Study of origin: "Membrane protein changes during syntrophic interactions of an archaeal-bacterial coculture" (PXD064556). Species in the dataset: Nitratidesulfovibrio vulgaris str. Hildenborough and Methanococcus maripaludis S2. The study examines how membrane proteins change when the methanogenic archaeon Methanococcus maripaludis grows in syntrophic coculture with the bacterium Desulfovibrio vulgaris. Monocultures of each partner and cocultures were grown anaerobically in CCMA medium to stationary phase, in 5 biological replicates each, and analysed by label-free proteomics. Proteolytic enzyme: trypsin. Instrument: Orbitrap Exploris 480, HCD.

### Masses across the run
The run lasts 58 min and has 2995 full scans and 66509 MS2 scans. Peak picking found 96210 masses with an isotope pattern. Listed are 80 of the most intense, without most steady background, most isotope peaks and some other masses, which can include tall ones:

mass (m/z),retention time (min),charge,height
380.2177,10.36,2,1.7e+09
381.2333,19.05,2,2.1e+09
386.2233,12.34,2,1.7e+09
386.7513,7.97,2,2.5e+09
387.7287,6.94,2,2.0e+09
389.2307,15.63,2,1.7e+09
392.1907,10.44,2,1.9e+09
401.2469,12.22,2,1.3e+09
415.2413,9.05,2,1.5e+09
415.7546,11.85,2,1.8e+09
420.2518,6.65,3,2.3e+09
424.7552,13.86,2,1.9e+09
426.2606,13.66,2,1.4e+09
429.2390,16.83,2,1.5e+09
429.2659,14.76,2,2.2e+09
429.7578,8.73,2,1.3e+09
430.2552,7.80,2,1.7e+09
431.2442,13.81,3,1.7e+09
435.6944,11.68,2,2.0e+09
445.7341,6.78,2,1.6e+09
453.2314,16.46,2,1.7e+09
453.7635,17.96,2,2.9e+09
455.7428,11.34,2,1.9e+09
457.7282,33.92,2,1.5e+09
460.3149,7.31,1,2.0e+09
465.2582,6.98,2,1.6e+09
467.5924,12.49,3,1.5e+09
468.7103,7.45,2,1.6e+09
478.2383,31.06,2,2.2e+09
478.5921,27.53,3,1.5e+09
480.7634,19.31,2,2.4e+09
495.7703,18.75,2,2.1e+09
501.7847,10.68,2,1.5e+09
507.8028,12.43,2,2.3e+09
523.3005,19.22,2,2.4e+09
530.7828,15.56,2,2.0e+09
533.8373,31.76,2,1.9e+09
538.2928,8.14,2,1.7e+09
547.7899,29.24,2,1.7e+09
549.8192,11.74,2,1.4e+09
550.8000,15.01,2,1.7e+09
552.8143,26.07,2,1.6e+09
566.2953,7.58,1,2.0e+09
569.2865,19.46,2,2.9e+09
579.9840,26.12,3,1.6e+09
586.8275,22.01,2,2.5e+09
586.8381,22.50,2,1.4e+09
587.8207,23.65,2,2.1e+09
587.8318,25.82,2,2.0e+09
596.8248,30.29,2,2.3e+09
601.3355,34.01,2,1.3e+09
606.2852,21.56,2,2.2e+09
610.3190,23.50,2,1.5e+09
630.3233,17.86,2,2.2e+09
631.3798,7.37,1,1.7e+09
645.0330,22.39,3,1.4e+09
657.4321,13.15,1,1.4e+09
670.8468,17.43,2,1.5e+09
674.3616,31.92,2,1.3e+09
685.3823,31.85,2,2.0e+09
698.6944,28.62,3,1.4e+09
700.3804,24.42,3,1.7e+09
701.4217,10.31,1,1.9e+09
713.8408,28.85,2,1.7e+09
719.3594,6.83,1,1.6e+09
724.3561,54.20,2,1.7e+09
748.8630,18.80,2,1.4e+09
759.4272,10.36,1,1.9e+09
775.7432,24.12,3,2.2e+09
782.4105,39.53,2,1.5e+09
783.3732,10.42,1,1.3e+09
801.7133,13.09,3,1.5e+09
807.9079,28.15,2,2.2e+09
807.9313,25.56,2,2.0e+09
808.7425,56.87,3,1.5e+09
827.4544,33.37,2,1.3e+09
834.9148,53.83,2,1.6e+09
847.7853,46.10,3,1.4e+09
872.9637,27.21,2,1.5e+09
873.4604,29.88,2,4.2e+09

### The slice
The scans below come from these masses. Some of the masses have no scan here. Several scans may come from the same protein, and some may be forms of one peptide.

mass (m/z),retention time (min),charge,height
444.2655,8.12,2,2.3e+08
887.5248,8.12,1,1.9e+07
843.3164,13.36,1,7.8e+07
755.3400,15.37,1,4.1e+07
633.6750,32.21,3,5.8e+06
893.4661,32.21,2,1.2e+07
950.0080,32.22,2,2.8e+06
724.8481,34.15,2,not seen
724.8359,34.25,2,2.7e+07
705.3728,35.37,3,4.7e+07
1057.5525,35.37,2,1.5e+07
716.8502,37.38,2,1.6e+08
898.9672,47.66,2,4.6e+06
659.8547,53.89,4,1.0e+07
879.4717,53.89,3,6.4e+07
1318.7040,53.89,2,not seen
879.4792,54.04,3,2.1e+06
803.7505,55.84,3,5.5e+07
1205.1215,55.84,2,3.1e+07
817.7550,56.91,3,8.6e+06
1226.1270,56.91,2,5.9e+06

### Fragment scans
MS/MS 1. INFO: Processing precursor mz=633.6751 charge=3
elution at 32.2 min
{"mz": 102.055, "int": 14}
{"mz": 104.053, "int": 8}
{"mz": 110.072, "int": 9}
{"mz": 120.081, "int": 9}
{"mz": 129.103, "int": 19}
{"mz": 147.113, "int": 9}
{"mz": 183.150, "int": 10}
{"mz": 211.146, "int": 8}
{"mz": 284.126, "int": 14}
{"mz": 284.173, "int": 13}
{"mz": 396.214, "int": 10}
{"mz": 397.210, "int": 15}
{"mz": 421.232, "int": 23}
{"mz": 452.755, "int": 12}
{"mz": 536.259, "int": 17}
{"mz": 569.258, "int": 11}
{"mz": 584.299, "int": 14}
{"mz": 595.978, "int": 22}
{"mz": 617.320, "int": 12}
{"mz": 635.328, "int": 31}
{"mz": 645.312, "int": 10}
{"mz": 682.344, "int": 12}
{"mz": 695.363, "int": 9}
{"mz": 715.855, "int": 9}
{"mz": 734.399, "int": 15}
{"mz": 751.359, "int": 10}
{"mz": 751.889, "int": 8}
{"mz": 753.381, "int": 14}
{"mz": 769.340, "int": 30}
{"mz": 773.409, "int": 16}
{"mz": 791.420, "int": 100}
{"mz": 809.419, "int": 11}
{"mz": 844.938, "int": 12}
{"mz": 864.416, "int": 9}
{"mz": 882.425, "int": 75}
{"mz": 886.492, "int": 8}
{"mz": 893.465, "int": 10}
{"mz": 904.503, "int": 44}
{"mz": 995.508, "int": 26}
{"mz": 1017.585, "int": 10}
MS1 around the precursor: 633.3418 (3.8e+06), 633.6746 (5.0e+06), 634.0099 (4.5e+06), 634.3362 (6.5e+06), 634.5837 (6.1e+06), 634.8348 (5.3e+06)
Ions assigned: 147.113 -> y1 +K; 284.173 -> y2 +H; 421.232 -> y3 +H; 536.259 -> y4 +D; 635.328 -> y5 +V; 734.399 -> y6 +V; 791.420 -> y7 +G; 396.214 -> y7^2+; 904.503 -> y8 +L; 452.755 -> y8^2+; 1017.585 -> y9 +I; 695.363 -> y13^2+; 809.419 -> y15^2+ +DL; 844.938 -> y16^2+ +A; 893.465 -> y17^2+ +P; 595.978 -> y17^3+; 211.146 -> b2 +LP; 397.210 -> b4 +AD; 682.344 -> b7 +LGD; 753.381 -> b8 +A; 882.425 -> b9 +E; 995.508 -> b10 +I; 129.103 -> y1-H2O; 617.320 -> y5-H2O; 773.409 -> y7-H2O; 886.492 -> y8-H2O; 864.416 -> b9-H2O; 183.150 -> a2; 284.126 -> PAD internal; 569.258 -> PADLGD internal; 102.055 -> Imm-E; 110.072 -> Imm-H
Top candidate: LPADLGDAEILGVVDHHK
Probability: 99%

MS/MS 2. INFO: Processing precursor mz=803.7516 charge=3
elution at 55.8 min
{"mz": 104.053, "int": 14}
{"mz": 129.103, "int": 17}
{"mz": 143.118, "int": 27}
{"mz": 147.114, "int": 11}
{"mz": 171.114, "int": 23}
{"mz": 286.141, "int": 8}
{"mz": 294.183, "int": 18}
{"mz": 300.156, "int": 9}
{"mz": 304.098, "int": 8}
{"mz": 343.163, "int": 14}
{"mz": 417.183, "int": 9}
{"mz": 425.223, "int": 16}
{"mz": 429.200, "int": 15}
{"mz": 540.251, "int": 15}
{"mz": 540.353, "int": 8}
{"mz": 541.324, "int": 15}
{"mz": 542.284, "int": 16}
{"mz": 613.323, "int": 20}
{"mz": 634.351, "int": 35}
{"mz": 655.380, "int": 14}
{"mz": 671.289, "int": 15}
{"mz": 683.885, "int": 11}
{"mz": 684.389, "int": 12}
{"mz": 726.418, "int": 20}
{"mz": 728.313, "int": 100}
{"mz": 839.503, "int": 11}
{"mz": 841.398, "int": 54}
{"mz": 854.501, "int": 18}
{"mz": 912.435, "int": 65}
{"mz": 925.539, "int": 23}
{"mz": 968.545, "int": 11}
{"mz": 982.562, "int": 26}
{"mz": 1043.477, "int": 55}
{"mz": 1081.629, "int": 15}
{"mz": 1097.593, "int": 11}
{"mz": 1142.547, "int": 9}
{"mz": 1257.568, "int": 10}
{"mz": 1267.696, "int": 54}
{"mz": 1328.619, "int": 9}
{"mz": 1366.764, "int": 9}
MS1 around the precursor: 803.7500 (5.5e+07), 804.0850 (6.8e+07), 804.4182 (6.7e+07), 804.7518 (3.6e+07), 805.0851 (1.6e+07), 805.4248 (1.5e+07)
Ions assigned: 147.114 -> y1 +K; 294.183 -> y2 +F; 425.223 -> y3 +M; 540.251 -> y4 +D; 671.289 -> y5 +M; 728.313 -> y6 +G; 841.398 -> y7 +L; 912.435 -> y8 +A; 1043.477 -> y9 +M; 1142.547 -> y10 +V; 1257.568 -> y11 +D; 1328.619 -> y12 +A; 171.114 -> b2 +AV; 300.156 -> b3 +E; 429.200 -> b4 +E; 542.284 -> b5 +L; 613.323 -> b6 +A; 854.501 -> b8 +KI; 925.539 -> b9 +A; 982.562 -> b10 +G; 1081.629 -> b11 +V; 541.324 -> b11^2+; 1267.696 -> b13 +AD; 634.351 -> b13^2+; 1366.764 -> b14 +V; 683.885 -> b14^2+; 129.103 -> y1-H2O; 143.118 -> a2; 286.141 -> VAD internal; 304.098 -> GMD internal; 343.163 -> GVAD internal; 417.183 -> ADVM internal; 104.053 -> Imm-M; 684.389 -> b14^2+ isotope
Top candidate: AVEELAKIAGVADVMALGMDMFK
Probability: 99%

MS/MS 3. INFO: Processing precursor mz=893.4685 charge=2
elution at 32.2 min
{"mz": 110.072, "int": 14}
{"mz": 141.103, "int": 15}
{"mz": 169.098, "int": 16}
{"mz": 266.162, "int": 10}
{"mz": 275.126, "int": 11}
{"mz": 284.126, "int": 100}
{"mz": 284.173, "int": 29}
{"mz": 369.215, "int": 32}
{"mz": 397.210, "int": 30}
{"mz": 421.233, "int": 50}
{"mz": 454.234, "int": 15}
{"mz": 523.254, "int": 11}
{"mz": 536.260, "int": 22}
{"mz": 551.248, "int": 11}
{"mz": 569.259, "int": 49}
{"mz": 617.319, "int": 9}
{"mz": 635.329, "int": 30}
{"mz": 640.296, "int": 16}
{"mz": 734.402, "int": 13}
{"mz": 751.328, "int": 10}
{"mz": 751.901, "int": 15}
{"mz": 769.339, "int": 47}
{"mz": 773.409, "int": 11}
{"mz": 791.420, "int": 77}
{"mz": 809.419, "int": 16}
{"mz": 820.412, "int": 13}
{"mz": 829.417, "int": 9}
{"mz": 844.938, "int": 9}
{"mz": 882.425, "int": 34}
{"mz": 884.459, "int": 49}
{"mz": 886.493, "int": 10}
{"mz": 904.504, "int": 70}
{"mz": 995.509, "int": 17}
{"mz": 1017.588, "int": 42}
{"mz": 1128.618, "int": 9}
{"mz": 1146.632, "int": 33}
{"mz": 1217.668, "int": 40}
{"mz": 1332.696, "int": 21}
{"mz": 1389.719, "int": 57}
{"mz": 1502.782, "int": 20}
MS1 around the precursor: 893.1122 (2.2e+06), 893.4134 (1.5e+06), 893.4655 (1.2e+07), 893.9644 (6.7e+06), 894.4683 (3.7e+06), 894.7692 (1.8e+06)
Against scan 1, this peptide measures about 113.08 Da lighter. The two peak together, so the shorter may have broken off the longer in the ion source. The peaks in common include that scan's y4, y5, y6, y7, y8, y9, y15^2+ and y16^2+. Shifted by that mass: scan 1's b4 to 284.126 (b3 here), b7 to 569.259 (b6 here), b8 to 640.296 (b7 here), b9 to 769.339 (b8 here), b10 to 882.425 (b9 here).
Ions assigned: 284.173 -> y2 +HK; 421.233 -> y3 +H; 536.260 -> y4 +D; 635.329 -> y5 +V; 734.402 -> y6 +V; 791.420 -> y7 +G; 904.504 -> y8 +L; 1017.588 -> y9 +I; 1146.632 -> y10 +E; 1217.668 -> y11 +A; 1332.696 -> y12 +D; 1389.719 -> y13 +G; 751.901 -> y14^2+ +L; 809.419 -> y15^2+ +D; 844.938 -> y16^2+ +A; 169.098 -> b2 +PA; 284.126 -> b3 +D; 397.210 -> b4 +L; 454.234 -> b5 +G; 569.259 -> b6 +D; 640.296 -> b7 +A; 769.339 -> b8 +E; 882.425 -> b9 +I; 995.509 -> b10 +L; 820.412 -> b16^2+; 266.162 -> y2-H2O; 617.319 -> y5-H2O; 773.409 -> y7-H2O; 886.493 -> y8-H2O; 1128.618 -> y10-H2O; 551.248 -> b6-H2O; 751.328 -> b8-H2O; 141.103 -> a2; 369.215 -> a4; 884.459 -> prec-H2O^2+; 275.126 -> HH internal; 110.072 -> Imm-H
Top candidate: PADLGDAEILGVVDHHK
Probability: 99%

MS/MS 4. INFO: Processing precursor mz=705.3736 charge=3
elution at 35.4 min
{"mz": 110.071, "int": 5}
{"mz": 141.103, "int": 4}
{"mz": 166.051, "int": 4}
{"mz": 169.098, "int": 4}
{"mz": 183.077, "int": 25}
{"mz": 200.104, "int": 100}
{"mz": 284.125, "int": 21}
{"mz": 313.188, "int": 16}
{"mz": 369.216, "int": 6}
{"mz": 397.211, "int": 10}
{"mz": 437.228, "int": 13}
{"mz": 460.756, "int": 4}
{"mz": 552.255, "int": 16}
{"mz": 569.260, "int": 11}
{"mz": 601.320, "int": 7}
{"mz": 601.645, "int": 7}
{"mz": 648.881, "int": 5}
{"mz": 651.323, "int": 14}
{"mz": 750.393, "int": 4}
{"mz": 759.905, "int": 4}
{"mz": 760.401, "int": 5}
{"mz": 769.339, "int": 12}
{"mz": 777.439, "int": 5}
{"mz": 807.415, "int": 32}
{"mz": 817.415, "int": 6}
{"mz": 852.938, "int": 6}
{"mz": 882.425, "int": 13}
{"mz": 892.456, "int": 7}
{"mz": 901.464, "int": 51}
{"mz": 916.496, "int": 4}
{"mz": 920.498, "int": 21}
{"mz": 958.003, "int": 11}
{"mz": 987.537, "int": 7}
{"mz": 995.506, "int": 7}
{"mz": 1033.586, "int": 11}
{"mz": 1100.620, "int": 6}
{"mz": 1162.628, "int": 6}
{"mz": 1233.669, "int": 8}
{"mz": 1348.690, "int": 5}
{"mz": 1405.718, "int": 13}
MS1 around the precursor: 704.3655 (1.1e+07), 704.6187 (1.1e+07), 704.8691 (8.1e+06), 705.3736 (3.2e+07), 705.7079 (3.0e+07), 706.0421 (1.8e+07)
Ions assigned: 437.228 -> y3 +HH[+15.9949]K; 552.255 -> y4 +D; 651.323 -> y5 +V; 750.393 -> y6 +V; 807.415 -> y7 +G; 920.498 -> y8 +L; 460.756 -> y8^2+; 1033.586 -> y9 +I; 1162.628 -> y10 +E; 1233.669 -> y11 +A; 1348.690 -> y12 +D; 1405.718 -> y13 +G; 759.905 -> y14^2+ +L; 817.415 -> y15^2+ +D; 852.938 -> y16^2+ +A; 901.464 -> y17^2+ +P; 958.003 -> y18^2+ +L; 200.104 -> b2 +AQ; 313.188 -> b3 +L; 892.456 -> y17-H2O^2+; 183.077 -> b2-NH3; 141.103 -> PA-CO internal; 169.098 -> PA internal; 284.125 -> PAD internal; 397.211 -> LPAD internal; 569.260 -> PADLGD internal; 110.071 -> Imm-H; 760.401 -> y14^2+ isotope
Top candidate: AQLPADLGDAEILGVVDHH[+15.9949]K
Probability: 35%
Alternative assignments: AQLPADLGDAEILGVVDH[+15.9949]HK - 35%; something unlisted - 30%
The fragments leave the site open.

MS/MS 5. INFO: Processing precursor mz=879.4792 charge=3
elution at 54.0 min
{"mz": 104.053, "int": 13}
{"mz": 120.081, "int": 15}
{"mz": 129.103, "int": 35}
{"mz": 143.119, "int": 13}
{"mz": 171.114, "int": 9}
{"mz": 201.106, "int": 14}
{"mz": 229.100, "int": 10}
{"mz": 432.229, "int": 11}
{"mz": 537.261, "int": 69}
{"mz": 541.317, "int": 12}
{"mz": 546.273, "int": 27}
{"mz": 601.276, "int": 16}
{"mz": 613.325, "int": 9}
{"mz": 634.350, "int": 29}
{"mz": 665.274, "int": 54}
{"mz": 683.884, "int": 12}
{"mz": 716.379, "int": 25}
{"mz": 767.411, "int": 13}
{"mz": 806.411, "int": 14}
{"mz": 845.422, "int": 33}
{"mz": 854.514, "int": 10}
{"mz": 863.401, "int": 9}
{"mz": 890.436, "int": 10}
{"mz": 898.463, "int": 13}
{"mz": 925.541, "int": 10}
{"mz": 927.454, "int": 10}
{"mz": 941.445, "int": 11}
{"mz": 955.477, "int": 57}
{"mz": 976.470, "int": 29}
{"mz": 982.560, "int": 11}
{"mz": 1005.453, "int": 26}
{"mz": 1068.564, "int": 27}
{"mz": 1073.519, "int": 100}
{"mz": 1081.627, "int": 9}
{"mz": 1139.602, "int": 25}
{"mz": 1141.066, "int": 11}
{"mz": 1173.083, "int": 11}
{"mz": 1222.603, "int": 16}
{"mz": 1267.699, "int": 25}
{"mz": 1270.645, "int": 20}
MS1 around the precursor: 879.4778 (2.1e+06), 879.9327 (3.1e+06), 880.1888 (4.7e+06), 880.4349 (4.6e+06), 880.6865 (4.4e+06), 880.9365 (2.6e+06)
Against scan 2, this peptide measures about 227.18 Da heavier. Shared peaks include scan 2's b8, b9, b10, b11, b11^2+, b13, b13^2+ and b14^2+. Moved by the same mass: scan 2's y5 to 898.463 (y7 here), y6 to 955.477 (y8 here), y7 to 1068.564 (y9 here), y8 to 1139.602 (y10 here), y9 to 1270.645 (y11 here).
Ions assigned: 767.411 -> y6; 898.463 -> y7 +M; 955.477 -> y8 +G; 1068.564 -> y9 +L; 1139.602 -> y10 +A; 1270.645 -> y11 +M; 171.114 -> b2 +AV; 613.325 -> b6; 854.514 -> b8 +KI; 925.541 -> b9 +A; 982.560 -> b10 +G; 1081.627 -> b11 +V; 541.317 -> b11^2+; 1267.699 -> b13 +AD; 634.350 -> b13^2+; 683.884 -> b14^2+ +V; 129.103 -> y1-H2O; 143.119 -> a2; 104.053 -> Imm-M; 120.081 -> Imm-F
Top candidate: AVEELAKIAGVADVMALGMDMFKVK
Probability: 90%

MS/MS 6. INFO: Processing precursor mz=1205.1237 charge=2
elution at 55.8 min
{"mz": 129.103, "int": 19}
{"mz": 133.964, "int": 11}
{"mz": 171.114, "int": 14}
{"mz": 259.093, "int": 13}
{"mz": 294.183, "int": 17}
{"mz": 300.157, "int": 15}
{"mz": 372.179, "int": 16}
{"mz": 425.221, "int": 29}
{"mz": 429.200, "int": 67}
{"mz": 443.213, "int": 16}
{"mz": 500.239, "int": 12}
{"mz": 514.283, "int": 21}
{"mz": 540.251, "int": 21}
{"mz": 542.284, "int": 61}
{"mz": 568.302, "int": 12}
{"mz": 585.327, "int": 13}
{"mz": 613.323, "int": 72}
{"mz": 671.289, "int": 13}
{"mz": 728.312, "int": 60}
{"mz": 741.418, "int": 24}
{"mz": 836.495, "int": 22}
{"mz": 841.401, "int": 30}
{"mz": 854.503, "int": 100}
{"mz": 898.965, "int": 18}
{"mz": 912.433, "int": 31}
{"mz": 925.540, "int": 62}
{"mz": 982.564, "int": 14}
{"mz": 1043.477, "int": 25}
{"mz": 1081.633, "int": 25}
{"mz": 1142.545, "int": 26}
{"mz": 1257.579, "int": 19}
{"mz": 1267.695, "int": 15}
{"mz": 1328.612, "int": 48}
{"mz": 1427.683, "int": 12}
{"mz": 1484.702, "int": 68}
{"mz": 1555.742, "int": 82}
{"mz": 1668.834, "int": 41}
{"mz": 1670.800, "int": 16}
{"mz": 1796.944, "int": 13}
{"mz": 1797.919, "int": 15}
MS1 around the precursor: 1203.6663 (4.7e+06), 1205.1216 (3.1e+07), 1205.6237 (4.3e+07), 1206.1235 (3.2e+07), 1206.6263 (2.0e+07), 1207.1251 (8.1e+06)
The same neutral mass as scan 2, at another charge and at about the same time. The peaks in common include that scan's y5, y6, y7, y8, y9, y10, y11 and y12.
Ions assigned: 294.183 -> y2 +FK; 425.221 -> y3 +M; 540.251 -> y4 +D; 671.289 -> y5 +M; 728.312 -> y6 +G; 841.401 -> y7 +L; 912.433 -> y8 +A; 1043.477 -> y9 +M; 1142.545 -> y10 +V; 1257.579 -> y11 +D; 1328.612 -> y12 +A; 1427.683 -> y13 +V; 1484.702 -> y14 +G; 1555.742 -> y15 +A; 1668.834 -> y16 +I; 898.965 -> y17^2+ +K; 171.114 -> b2 +AV; 300.157 -> b3 +E; 429.200 -> b4 +E; 542.284 -> b5 +L; 613.323 -> b6 +A; 741.418 -> b7 +K; 854.503 -> b8 +I; 925.540 -> b9 +A; 982.564 -> b10 +G; 1081.633 -> b11 +V; 1267.695 -> b13 +AD; 129.103 -> y1-H2O; 836.495 -> b8-H2O; 585.327 -> a6; 259.093 -> EE internal; 372.179 -> EEL internal; 443.213 -> EELA internal
Top candidate: AVEELAKIAGVADVMALGMDMFK
Probability: 99%

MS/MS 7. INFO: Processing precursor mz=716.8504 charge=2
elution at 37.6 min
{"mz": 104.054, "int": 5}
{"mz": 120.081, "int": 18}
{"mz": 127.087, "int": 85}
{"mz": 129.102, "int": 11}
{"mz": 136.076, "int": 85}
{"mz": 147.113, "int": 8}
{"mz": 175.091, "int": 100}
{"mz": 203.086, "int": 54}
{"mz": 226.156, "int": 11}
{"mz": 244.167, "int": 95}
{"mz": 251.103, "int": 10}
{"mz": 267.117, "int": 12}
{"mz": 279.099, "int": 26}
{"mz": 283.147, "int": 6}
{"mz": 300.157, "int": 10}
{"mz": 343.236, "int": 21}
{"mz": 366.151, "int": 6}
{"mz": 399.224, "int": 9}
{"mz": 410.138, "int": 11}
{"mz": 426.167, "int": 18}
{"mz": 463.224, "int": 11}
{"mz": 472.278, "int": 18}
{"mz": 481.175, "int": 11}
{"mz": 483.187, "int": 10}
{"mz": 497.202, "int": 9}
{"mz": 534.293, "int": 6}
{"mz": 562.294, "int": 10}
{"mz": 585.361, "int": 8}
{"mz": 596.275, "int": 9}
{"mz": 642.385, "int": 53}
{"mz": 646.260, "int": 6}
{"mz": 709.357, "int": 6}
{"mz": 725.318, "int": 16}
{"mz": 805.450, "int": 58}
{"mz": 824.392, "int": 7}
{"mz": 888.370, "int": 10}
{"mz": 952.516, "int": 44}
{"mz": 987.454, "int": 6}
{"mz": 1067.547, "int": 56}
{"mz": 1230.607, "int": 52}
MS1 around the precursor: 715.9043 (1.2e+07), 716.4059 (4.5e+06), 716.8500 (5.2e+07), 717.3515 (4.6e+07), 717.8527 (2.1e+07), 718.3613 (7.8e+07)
Ions assigned: 147.113 -> y1 +K; 244.167 -> y2 +P; 343.236 -> y3 +V; 472.278 -> y4 +E; 585.361 -> y5 +I; 642.385 -> y6 +G; 805.450 -> y7 +Y; 952.516 -> y8 +F; 1067.547 -> y9 +D; 1230.607 -> y10 +Y; 203.086 -> b2 +AM; 366.151 -> b3 +Y; 481.175 -> b4 +D; 129.102 -> y1-H2O; 226.156 -> y2-H2O; 175.091 -> a2; 251.103 -> YD-CO internal; 279.099 -> YD internal; 300.157 -> GIE internal; 399.224 -> GIEV internal; 410.138 -> MYD internal; 426.167 -> YDF internal; 463.224 -> YGIE internal; 483.187 -> DFYG internal; 104.054 -> Imm-M; 120.081 -> Imm-F; 136.076 -> Imm-Y
Top candidate: AMYDFYGIEVPK
Probability: 99%

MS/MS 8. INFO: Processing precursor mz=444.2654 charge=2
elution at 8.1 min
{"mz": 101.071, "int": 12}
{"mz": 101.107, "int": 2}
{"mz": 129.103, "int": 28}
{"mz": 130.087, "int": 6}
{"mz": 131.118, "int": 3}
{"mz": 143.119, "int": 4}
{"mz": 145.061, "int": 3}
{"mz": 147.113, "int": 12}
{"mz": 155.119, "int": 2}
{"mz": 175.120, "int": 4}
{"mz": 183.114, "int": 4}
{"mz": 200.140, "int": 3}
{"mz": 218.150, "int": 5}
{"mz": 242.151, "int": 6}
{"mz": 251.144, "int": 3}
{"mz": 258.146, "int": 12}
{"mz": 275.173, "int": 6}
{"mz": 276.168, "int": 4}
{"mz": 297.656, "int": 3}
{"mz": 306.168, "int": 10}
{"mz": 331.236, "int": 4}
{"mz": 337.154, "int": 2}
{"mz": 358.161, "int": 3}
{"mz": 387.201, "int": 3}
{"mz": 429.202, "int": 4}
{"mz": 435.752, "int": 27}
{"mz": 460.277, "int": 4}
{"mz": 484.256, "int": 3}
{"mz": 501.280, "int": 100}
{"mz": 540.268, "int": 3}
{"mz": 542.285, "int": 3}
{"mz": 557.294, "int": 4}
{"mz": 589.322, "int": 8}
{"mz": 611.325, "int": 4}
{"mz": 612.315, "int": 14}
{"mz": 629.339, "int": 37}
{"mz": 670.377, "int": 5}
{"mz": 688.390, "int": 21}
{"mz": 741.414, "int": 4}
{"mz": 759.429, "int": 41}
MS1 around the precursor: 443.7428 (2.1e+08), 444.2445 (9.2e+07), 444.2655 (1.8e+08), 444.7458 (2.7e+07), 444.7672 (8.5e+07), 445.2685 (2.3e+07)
Ions assigned: 147.113 -> y1 +K; 218.150 -> y2 +A; 331.236 -> y3 +L; 460.277 -> y4 +E; 589.322 -> y5 +E; 688.390 -> y6 +V; 759.429 -> y7 +A; 200.140 -> b2 +KA; 557.294 -> b5 +VEE; 670.377 -> b6 +L; 741.414 -> b7 +A; 129.103 -> y1-H2O; 130.087 -> y1-NH3; 183.114 -> b2-NH3; 540.268 -> b5-NH3; 101.107 -> a1; 435.752 -> prec-NH3^2+; 358.161 -> VEE internal; 429.202 -> AVEE internal
Top candidate: KAVEELAK
Probability: 99%

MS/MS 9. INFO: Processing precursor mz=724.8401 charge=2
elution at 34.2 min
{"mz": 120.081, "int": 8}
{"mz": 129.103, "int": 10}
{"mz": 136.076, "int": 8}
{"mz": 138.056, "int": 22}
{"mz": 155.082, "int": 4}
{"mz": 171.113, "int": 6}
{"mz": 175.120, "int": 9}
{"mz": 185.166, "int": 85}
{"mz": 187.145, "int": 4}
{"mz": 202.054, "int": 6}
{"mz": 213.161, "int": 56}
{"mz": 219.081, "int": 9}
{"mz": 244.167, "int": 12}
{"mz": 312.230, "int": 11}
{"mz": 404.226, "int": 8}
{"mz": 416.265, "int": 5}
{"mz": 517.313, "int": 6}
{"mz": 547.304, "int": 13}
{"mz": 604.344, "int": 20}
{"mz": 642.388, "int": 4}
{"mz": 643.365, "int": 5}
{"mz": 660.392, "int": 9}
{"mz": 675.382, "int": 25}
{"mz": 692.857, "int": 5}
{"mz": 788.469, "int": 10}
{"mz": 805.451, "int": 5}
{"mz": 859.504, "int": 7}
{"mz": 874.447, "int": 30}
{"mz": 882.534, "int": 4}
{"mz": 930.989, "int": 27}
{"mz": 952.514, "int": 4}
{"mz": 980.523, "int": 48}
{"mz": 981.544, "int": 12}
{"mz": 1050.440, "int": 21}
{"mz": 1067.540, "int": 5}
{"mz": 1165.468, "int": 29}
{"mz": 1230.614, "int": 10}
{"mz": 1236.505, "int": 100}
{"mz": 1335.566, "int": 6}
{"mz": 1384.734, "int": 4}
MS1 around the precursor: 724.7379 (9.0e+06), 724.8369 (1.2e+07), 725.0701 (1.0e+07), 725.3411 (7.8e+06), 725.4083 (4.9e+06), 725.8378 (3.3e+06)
Relative to scan 7, the neutral mass is about 15.98 Da heavier. The peaks in common include that scan's y2, y6, y7, y8, y9 and y10.
Ions assigned: 244.167 -> y2 +PK; 642.388 -> y6; 805.451 -> y7 +Y; 952.514 -> y8 +F; 1067.540 -> y9 +D; 1230.614 -> y10 +Y; 219.081 -> b2 +AM[+15.9949]; 129.103 -> y1-H2O; 155.082 -> b2-CH4SO; 120.081 -> Imm-F; 136.076 -> Imm-Y
Top candidate: AM[+15.9949]YDFYGIEVPK
Probability: 90%
Looks chimeric with: LVVLGMREQGTEALASLAASR, charge 3, m/z 724.74; its peaks: 175.120 -> y1; 213.161 -> b2; 312.230 -> b3; 404.226 -> y4; 517.313 -> y5; 604.344 -> y6; 675.382 -> y7; 788.469 -> y8; 859.504 -> y9; 1384.734 -> b13

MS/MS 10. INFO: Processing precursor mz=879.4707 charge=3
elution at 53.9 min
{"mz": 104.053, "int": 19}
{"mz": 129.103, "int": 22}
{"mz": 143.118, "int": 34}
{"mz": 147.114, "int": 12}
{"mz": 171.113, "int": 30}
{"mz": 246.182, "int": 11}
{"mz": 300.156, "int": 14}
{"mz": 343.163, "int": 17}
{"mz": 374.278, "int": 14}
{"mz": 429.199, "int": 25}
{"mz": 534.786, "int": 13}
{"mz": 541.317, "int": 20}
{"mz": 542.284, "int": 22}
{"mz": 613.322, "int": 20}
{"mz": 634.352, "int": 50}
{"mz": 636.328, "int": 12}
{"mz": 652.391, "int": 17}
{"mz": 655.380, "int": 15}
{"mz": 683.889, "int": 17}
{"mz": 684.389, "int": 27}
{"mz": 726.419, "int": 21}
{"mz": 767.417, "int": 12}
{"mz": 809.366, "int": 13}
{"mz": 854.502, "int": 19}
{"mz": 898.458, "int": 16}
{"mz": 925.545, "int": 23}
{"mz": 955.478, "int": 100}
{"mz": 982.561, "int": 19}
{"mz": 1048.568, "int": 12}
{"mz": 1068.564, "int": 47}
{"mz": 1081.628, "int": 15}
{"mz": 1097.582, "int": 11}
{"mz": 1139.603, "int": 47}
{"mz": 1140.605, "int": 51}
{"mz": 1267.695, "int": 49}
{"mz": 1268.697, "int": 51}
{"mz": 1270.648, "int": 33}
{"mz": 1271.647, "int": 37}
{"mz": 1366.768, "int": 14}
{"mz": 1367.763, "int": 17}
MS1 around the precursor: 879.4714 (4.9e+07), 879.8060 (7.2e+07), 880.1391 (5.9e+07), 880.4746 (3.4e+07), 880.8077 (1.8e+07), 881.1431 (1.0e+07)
Same precursor as scan 5 and at about the same time. The peaks in common include scan 5's b13^2+, b14^2+, y6, y7, y8, y9, y10 and y11.
Ions assigned: 147.114 -> y1 +K; 246.182 -> y2 +V; 374.278 -> y3 +K; 652.391 -> y5 +MF; 767.417 -> y6 +D; 898.458 -> y7 +M; 955.478 -> y8 +G; 1068.564 -> y9 +L; 534.786 -> y9^2+; 1139.603 -> y10 +A; 1270.648 -> y11 +M; 171.113 -> b2 +AV; 300.156 -> b3 +E; 429.199 -> b4 +E; 542.284 -> b5 +L; 613.322 -> b6 +A; 854.502 -> b8 +KI; 925.545 -> b9 +A; 982.561 -> b10 +G; 1081.628 -> b11 +V; 541.317 -> b11^2+; 1267.695 -> b13 +AD; 634.352 -> b13^2+; 1366.768 -> b14 +V; 683.889 -> b14^2+; 129.103 -> y1-H2O; 143.118 -> a2; 343.163 -> GVAD internal; 104.053 -> Imm-M; 684.389 -> b14^2+ isotope; 1140.605 -> y10 isotope; 1268.697 -> b13 isotope; 1271.647 -> y11 isotope; 1367.763 -> b14 isotope
Top candidate: AVEELAKIAGVADVMALGMDMFKVK
Probability: 99%

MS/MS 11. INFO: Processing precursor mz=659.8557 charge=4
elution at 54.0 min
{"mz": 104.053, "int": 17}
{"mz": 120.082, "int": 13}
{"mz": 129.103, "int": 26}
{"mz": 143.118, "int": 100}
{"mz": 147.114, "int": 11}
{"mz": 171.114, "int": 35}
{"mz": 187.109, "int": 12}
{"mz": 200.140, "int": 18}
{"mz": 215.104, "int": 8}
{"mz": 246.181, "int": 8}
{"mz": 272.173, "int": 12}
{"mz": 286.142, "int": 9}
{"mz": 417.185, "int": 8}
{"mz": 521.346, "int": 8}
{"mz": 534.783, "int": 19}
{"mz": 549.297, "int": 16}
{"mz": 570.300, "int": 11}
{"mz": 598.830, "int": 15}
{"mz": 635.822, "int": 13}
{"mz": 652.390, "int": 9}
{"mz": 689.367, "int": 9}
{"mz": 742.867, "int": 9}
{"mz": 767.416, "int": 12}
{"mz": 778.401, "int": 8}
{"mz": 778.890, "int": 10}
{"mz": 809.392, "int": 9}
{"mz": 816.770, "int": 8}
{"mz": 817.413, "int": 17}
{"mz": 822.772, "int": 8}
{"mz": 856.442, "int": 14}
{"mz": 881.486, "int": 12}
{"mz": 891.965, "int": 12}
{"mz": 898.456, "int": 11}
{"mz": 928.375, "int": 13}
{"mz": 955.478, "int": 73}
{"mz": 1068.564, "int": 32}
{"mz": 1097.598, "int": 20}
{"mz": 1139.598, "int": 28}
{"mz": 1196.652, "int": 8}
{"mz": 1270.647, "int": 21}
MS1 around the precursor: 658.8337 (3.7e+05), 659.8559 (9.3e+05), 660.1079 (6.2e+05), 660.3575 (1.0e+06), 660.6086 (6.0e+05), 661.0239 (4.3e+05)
The same neutral mass as scan 10, in a different charge state and at about the same time. The peaks in common include scan 10's y5, y6, y7, y8, y9, y9^2+, y10 and y11.
Ions assigned: 147.114 -> y1 +K; 246.181 -> y2 +V; 521.346 -> y4 +FK; 652.390 -> y5 +M; 767.416 -> y6 +D; 898.456 -> y7 +M; 955.478 -> y8 +G; 1068.564 -> y9 +L; 534.783 -> y9^2+; 1139.598 -> y10 +A; 570.300 -> y10^2+; 1270.647 -> y11 +M; 635.822 -> y11^2+; 742.867 -> y13^2+ +DV; 778.401 -> y14^2+ +A; 856.442 -> y16^2+ +GV; 891.965 -> y17^2+ +A; 822.772 -> y23^3+; 171.114 -> b2 +AV; 129.103 -> y1-H2O; 143.118 -> a2; 187.109 -> DV-CO internal; 200.140 -> AK internal; 215.104 -> DV internal; 286.142 -> VAD internal; 417.185 -> ADVM internal; 104.053 -> Imm-M; 120.082 -> Imm-F
Top candidate: AVEELAKIAGVADVMALGMDMFKVK
Probability: 99%

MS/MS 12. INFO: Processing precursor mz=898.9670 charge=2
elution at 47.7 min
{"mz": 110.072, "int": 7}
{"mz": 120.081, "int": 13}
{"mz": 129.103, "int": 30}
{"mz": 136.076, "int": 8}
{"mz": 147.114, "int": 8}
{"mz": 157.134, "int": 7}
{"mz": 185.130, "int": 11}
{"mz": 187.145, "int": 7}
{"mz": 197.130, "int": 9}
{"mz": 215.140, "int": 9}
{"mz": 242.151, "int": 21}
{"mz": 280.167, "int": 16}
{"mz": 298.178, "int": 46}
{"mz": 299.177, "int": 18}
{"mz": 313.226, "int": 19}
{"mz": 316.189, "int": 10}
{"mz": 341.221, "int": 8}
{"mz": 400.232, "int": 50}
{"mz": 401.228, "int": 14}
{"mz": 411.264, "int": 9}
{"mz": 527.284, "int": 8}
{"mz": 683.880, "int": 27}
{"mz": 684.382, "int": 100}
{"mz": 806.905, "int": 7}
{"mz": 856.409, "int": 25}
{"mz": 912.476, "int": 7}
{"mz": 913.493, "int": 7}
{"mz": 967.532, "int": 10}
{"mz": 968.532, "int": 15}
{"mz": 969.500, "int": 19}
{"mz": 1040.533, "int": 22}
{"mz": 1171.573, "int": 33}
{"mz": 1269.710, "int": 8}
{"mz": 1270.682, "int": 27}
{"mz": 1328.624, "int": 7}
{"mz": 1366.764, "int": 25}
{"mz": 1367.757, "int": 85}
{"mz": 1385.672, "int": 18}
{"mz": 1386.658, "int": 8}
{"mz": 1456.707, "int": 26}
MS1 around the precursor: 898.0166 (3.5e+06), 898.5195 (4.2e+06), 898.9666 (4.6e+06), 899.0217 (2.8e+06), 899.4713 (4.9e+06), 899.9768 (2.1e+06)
Ions assigned: nothing assigned
Top candidate: unassigned

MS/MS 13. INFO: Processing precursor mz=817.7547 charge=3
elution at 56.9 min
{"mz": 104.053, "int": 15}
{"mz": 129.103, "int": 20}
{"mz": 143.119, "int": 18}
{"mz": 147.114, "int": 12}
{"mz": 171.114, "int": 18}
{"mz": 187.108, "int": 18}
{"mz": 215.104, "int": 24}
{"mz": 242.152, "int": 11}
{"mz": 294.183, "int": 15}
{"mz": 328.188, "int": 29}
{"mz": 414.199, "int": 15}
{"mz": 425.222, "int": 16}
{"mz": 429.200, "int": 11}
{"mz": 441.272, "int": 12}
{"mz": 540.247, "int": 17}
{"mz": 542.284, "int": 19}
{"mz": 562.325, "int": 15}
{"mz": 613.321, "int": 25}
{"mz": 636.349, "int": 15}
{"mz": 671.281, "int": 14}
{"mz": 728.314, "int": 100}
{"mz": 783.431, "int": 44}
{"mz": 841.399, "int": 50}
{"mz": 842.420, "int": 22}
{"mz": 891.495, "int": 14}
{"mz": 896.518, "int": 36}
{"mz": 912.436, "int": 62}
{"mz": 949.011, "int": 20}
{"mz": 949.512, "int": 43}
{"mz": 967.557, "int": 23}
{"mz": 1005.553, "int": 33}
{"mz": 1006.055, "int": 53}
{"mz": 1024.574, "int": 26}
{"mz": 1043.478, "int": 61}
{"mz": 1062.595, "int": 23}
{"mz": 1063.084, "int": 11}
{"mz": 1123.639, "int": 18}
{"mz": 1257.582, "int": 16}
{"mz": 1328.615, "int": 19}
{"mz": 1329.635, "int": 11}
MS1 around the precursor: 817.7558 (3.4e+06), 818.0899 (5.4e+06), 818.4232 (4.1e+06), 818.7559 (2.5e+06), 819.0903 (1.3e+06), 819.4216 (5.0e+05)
Relative to scan 2, the neutral mass is about 42.01 Da heavier. Recurring here: scan 2's y3, y4, y6, y7, y8, y9, y11 and y12. Shifted by that mass, divided by the ion's charge: scan 2's b8 to 896.518, b9 to 967.557, b10 to 1024.574, b11 to 1123.639, b11^2+ to 562.325.
Ions assigned: 147.114 -> y1 +K; 294.183 -> y2 +F; 425.222 -> y3 +M; 540.247 -> y4 +D; 728.314 -> y6 +GM; 841.399 -> y7 +L; 912.436 -> y8 +A; 1043.478 -> y9 +M; 1257.582 -> y11 +DV; 1328.615 -> y12 +A; 171.114 -> b2 +AV; 429.200 -> b4 +EE; 542.284 -> b5 +L; 613.321 -> b6 +A; 783.431 -> b7 +K[+42.0106]; 896.518 -> b8 +I; 967.557 -> b9 +A; 1024.574 -> b10 +G; 1123.639 -> b11 +V; 562.325 -> b11^2+; 129.103 -> y1-H2O; 143.119 -> a2; 187.108 -> DV-CO internal; 215.104 -> DV internal; 242.152 -> AK[+42.0106] internal; 104.053 -> Imm-M
Top candidate: AVEELAK[+42.0106]IAGVADVMALGMDMFK
Probability: 99%

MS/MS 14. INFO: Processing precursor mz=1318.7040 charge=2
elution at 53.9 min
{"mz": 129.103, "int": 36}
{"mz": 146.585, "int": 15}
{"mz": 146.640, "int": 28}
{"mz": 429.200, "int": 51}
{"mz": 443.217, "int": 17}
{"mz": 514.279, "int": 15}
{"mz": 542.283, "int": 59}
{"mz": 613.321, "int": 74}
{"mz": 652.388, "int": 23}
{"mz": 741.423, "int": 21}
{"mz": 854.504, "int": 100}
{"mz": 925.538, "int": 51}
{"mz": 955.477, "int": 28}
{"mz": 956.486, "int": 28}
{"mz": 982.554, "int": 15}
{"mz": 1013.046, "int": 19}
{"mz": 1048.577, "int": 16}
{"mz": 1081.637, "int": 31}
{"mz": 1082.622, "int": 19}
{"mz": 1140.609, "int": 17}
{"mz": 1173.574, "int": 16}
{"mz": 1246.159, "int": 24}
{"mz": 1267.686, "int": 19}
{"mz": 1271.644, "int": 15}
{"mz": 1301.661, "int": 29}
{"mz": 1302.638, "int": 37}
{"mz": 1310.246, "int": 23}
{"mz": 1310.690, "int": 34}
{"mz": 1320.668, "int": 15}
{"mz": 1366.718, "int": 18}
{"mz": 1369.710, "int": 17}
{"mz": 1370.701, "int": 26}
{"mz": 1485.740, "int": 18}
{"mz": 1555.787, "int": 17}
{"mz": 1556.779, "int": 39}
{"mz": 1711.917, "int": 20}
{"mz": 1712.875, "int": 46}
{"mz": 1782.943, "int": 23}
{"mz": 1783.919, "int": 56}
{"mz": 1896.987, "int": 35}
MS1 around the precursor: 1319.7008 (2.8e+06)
The same neutral mass as scan 10, at another charge and at about the same time. Shared peaks include that scan's b6, b8, b9, b10, b11, b13, y5 and y8.
Ions assigned: 652.388 -> y5; 955.477 -> y8 +GMD; 1369.710 -> y12; 1555.787 -> y14 +AD; 429.200 -> b4; 542.283 -> b5 +L; 613.321 -> b6 +A; 741.423 -> b7 +K; 854.504 -> b8 +I; 925.538 -> b9 +A; 982.554 -> b10 +G; 1081.637 -> b11 +V; 1267.686 -> b13 +AD; 129.103 -> y1-H2O; 443.217 -> EELA internal; 956.486 -> y8 isotope; 1370.701 -> y12 isotope
Top candidate: AVEELAKIAGVADVMALGMDMFKVK
Probability: 90%

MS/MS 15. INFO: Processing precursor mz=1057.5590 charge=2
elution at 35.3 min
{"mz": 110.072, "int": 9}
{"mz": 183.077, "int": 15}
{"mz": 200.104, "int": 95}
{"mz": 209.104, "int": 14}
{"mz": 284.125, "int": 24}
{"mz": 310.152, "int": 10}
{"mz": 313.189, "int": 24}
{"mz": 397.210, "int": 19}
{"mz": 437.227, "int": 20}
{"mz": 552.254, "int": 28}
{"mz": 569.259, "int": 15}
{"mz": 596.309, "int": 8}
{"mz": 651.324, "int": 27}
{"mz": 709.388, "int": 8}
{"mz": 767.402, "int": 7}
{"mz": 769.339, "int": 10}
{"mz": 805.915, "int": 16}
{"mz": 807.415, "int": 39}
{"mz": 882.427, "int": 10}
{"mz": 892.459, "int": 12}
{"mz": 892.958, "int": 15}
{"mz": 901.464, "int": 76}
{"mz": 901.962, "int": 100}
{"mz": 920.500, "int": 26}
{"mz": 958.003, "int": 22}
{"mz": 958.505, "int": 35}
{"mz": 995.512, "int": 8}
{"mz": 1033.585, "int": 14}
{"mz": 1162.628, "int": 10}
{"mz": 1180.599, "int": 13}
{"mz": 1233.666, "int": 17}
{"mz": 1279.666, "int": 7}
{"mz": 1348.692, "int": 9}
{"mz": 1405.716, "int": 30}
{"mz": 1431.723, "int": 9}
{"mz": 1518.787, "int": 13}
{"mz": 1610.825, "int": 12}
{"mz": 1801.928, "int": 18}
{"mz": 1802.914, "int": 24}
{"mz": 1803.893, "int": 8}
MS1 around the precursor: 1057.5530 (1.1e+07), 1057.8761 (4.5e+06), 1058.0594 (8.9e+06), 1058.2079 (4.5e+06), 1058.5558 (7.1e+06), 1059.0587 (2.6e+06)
Ions assigned: 437.227 -> y3 +HH[+15.9949]K; 552.254 -> y4 +D; 651.324 -> y5 +V; 807.415 -> y7 +GV; 920.500 -> y8 +L; 1033.585 -> y9 +I; 1162.628 -> y10 +E; 1233.666 -> y11 +A; 1348.692 -> y12 +D; 1405.716 -> y13 +G; 1518.787 -> y14 +L; 1801.928 -> y17 +PAD; 901.464 -> y17^2+; 958.003 -> y18^2+ +L; 200.104 -> b2 +AQ; 313.189 -> b3 +L; 596.309 -> b6 +PAD; 709.388 -> b7 +L; 892.459 -> y17-H2O^2+; 183.077 -> b2-NH3; 284.125 -> PAD internal; 397.210 -> LPAD internal; 569.259 -> PADLGD internal; 110.072 -> Imm-H; 892.958 -> y17-H2O^2+ isotope; 901.962 -> y17^2+ isotope; 958.505 -> y18^2+ isotope
Top candidate: AQLPADLGDAEILGVVDHH[+15.9949]K
Probability: 35%
Alternative assignments: AQLPADLGDAEILGVVDH[+15.9949]HK - 35%; something unlisted - 30%
The fragments leave the site open.

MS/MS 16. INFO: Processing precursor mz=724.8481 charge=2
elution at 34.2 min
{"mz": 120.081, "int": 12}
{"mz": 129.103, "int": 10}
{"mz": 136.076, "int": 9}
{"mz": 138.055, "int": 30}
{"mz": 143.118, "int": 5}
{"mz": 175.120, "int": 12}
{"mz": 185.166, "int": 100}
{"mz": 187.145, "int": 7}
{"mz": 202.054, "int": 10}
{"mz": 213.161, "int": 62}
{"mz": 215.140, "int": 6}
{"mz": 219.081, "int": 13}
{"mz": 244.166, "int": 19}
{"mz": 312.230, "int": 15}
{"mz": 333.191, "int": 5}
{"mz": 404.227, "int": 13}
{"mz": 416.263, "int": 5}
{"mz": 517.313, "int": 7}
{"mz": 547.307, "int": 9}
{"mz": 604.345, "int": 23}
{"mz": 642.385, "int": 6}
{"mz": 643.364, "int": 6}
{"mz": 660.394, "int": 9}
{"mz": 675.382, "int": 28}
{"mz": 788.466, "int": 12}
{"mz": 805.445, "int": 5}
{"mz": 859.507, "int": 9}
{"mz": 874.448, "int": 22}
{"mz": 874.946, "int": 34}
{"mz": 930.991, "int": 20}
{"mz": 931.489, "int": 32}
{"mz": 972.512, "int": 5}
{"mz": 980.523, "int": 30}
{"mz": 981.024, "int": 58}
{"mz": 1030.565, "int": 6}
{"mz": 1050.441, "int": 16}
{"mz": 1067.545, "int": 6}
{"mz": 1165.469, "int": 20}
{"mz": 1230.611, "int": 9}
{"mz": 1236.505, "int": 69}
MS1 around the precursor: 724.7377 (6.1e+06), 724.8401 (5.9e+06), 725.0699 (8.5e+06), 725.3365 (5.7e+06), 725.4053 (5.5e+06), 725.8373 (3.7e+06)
The same precursor as scan 9 and at about the same time. Recurring here: scan 9's b2, y2, y6, y7, y9 and y10.
Ions assigned: 244.166 -> y2 +PK; 642.385 -> y6; 805.445 -> y7 +Y; 1067.545 -> y9 +DF; 1230.611 -> y10 +Y; 219.081 -> b2 +AM[+15.9949]; 129.103 -> y1-H2O; 120.081 -> Imm-F; 136.076 -> Imm-Y
Top candidate: AM[+15.9949]YDFYGIEVPK
Probability: 90%
Looks chimeric with: LVVLGMREQGTEALASLAASR, charge 3, m/z 724.74; its peaks: 175.120 -> y1; 213.161 -> b2; 312.230 -> b3; 333.191 -> y3; 404.227 -> y4; 517.313 -> y5; 604.345 -> y6; 675.382 -> y7; 788.466 -> y8; 859.507 -> y9

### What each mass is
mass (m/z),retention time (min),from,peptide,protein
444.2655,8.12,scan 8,KAVEELAK,ppaC
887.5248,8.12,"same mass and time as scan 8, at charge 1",KAVEELAK,ppaC
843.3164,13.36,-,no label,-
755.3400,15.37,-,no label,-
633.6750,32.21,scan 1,LPADLGDAEILGVVDHHK,ppaC
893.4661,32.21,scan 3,PADLGDAEILGVVDHHK,ppaC
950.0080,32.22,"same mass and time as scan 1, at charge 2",LPADLGDAEILGVVDHHK,ppaC
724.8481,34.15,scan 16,AM[+15.9949]YDFYGIEVPK,ppaC
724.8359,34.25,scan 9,AM[+15.9949]YDFYGIEVPK,ppaC
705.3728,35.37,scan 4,AQLPADLGDAEILGVVDHH[+15.9949]K (only a guess),"ppaC, if the peptide is right"
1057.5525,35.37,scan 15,AQLPADLGDAEILGVVDHH[+15.9949]K (only a guess),"ppaC, if the peptide is right"
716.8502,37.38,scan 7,AMYDFYGIEVPK,ppaC
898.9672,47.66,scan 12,no label,-
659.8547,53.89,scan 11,AVEELAKIAGVADVMALGMDMFKVK,ppaC
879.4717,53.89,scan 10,AVEELAKIAGVADVMALGMDMFKVK,ppaC
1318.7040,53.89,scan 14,AVEELAKIAGVADVMALGMDMFKVK,ppaC
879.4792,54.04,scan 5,AVEELAKIAGVADVMALGMDMFKVK,ppaC
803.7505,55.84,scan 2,AVEELAKIAGVADVMALGMDMFK,ppaC
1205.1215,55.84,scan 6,AVEELAKIAGVADVMALGMDMFK,ppaC
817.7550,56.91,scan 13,AVEELAK[+42.0106]IAGVADVMALGMDMFK,ppaC
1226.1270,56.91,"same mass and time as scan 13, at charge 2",AVEELAK[+42.0106]IAGVADVMALGMDMFK,ppaC

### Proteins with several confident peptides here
- Scans 1, 2, 3, 5, 6, 7, 8, 9, 10, 11, 13, 14 and 16: 6 peptides of inorganic diphosphatase (ppaC, Q72BJ9, Nitratidesulfovibrio vulgaris). These scans cover residues 79-96, 122-133 and 161-186 of its 306 residues. Scans 4 and 15 may belong here too.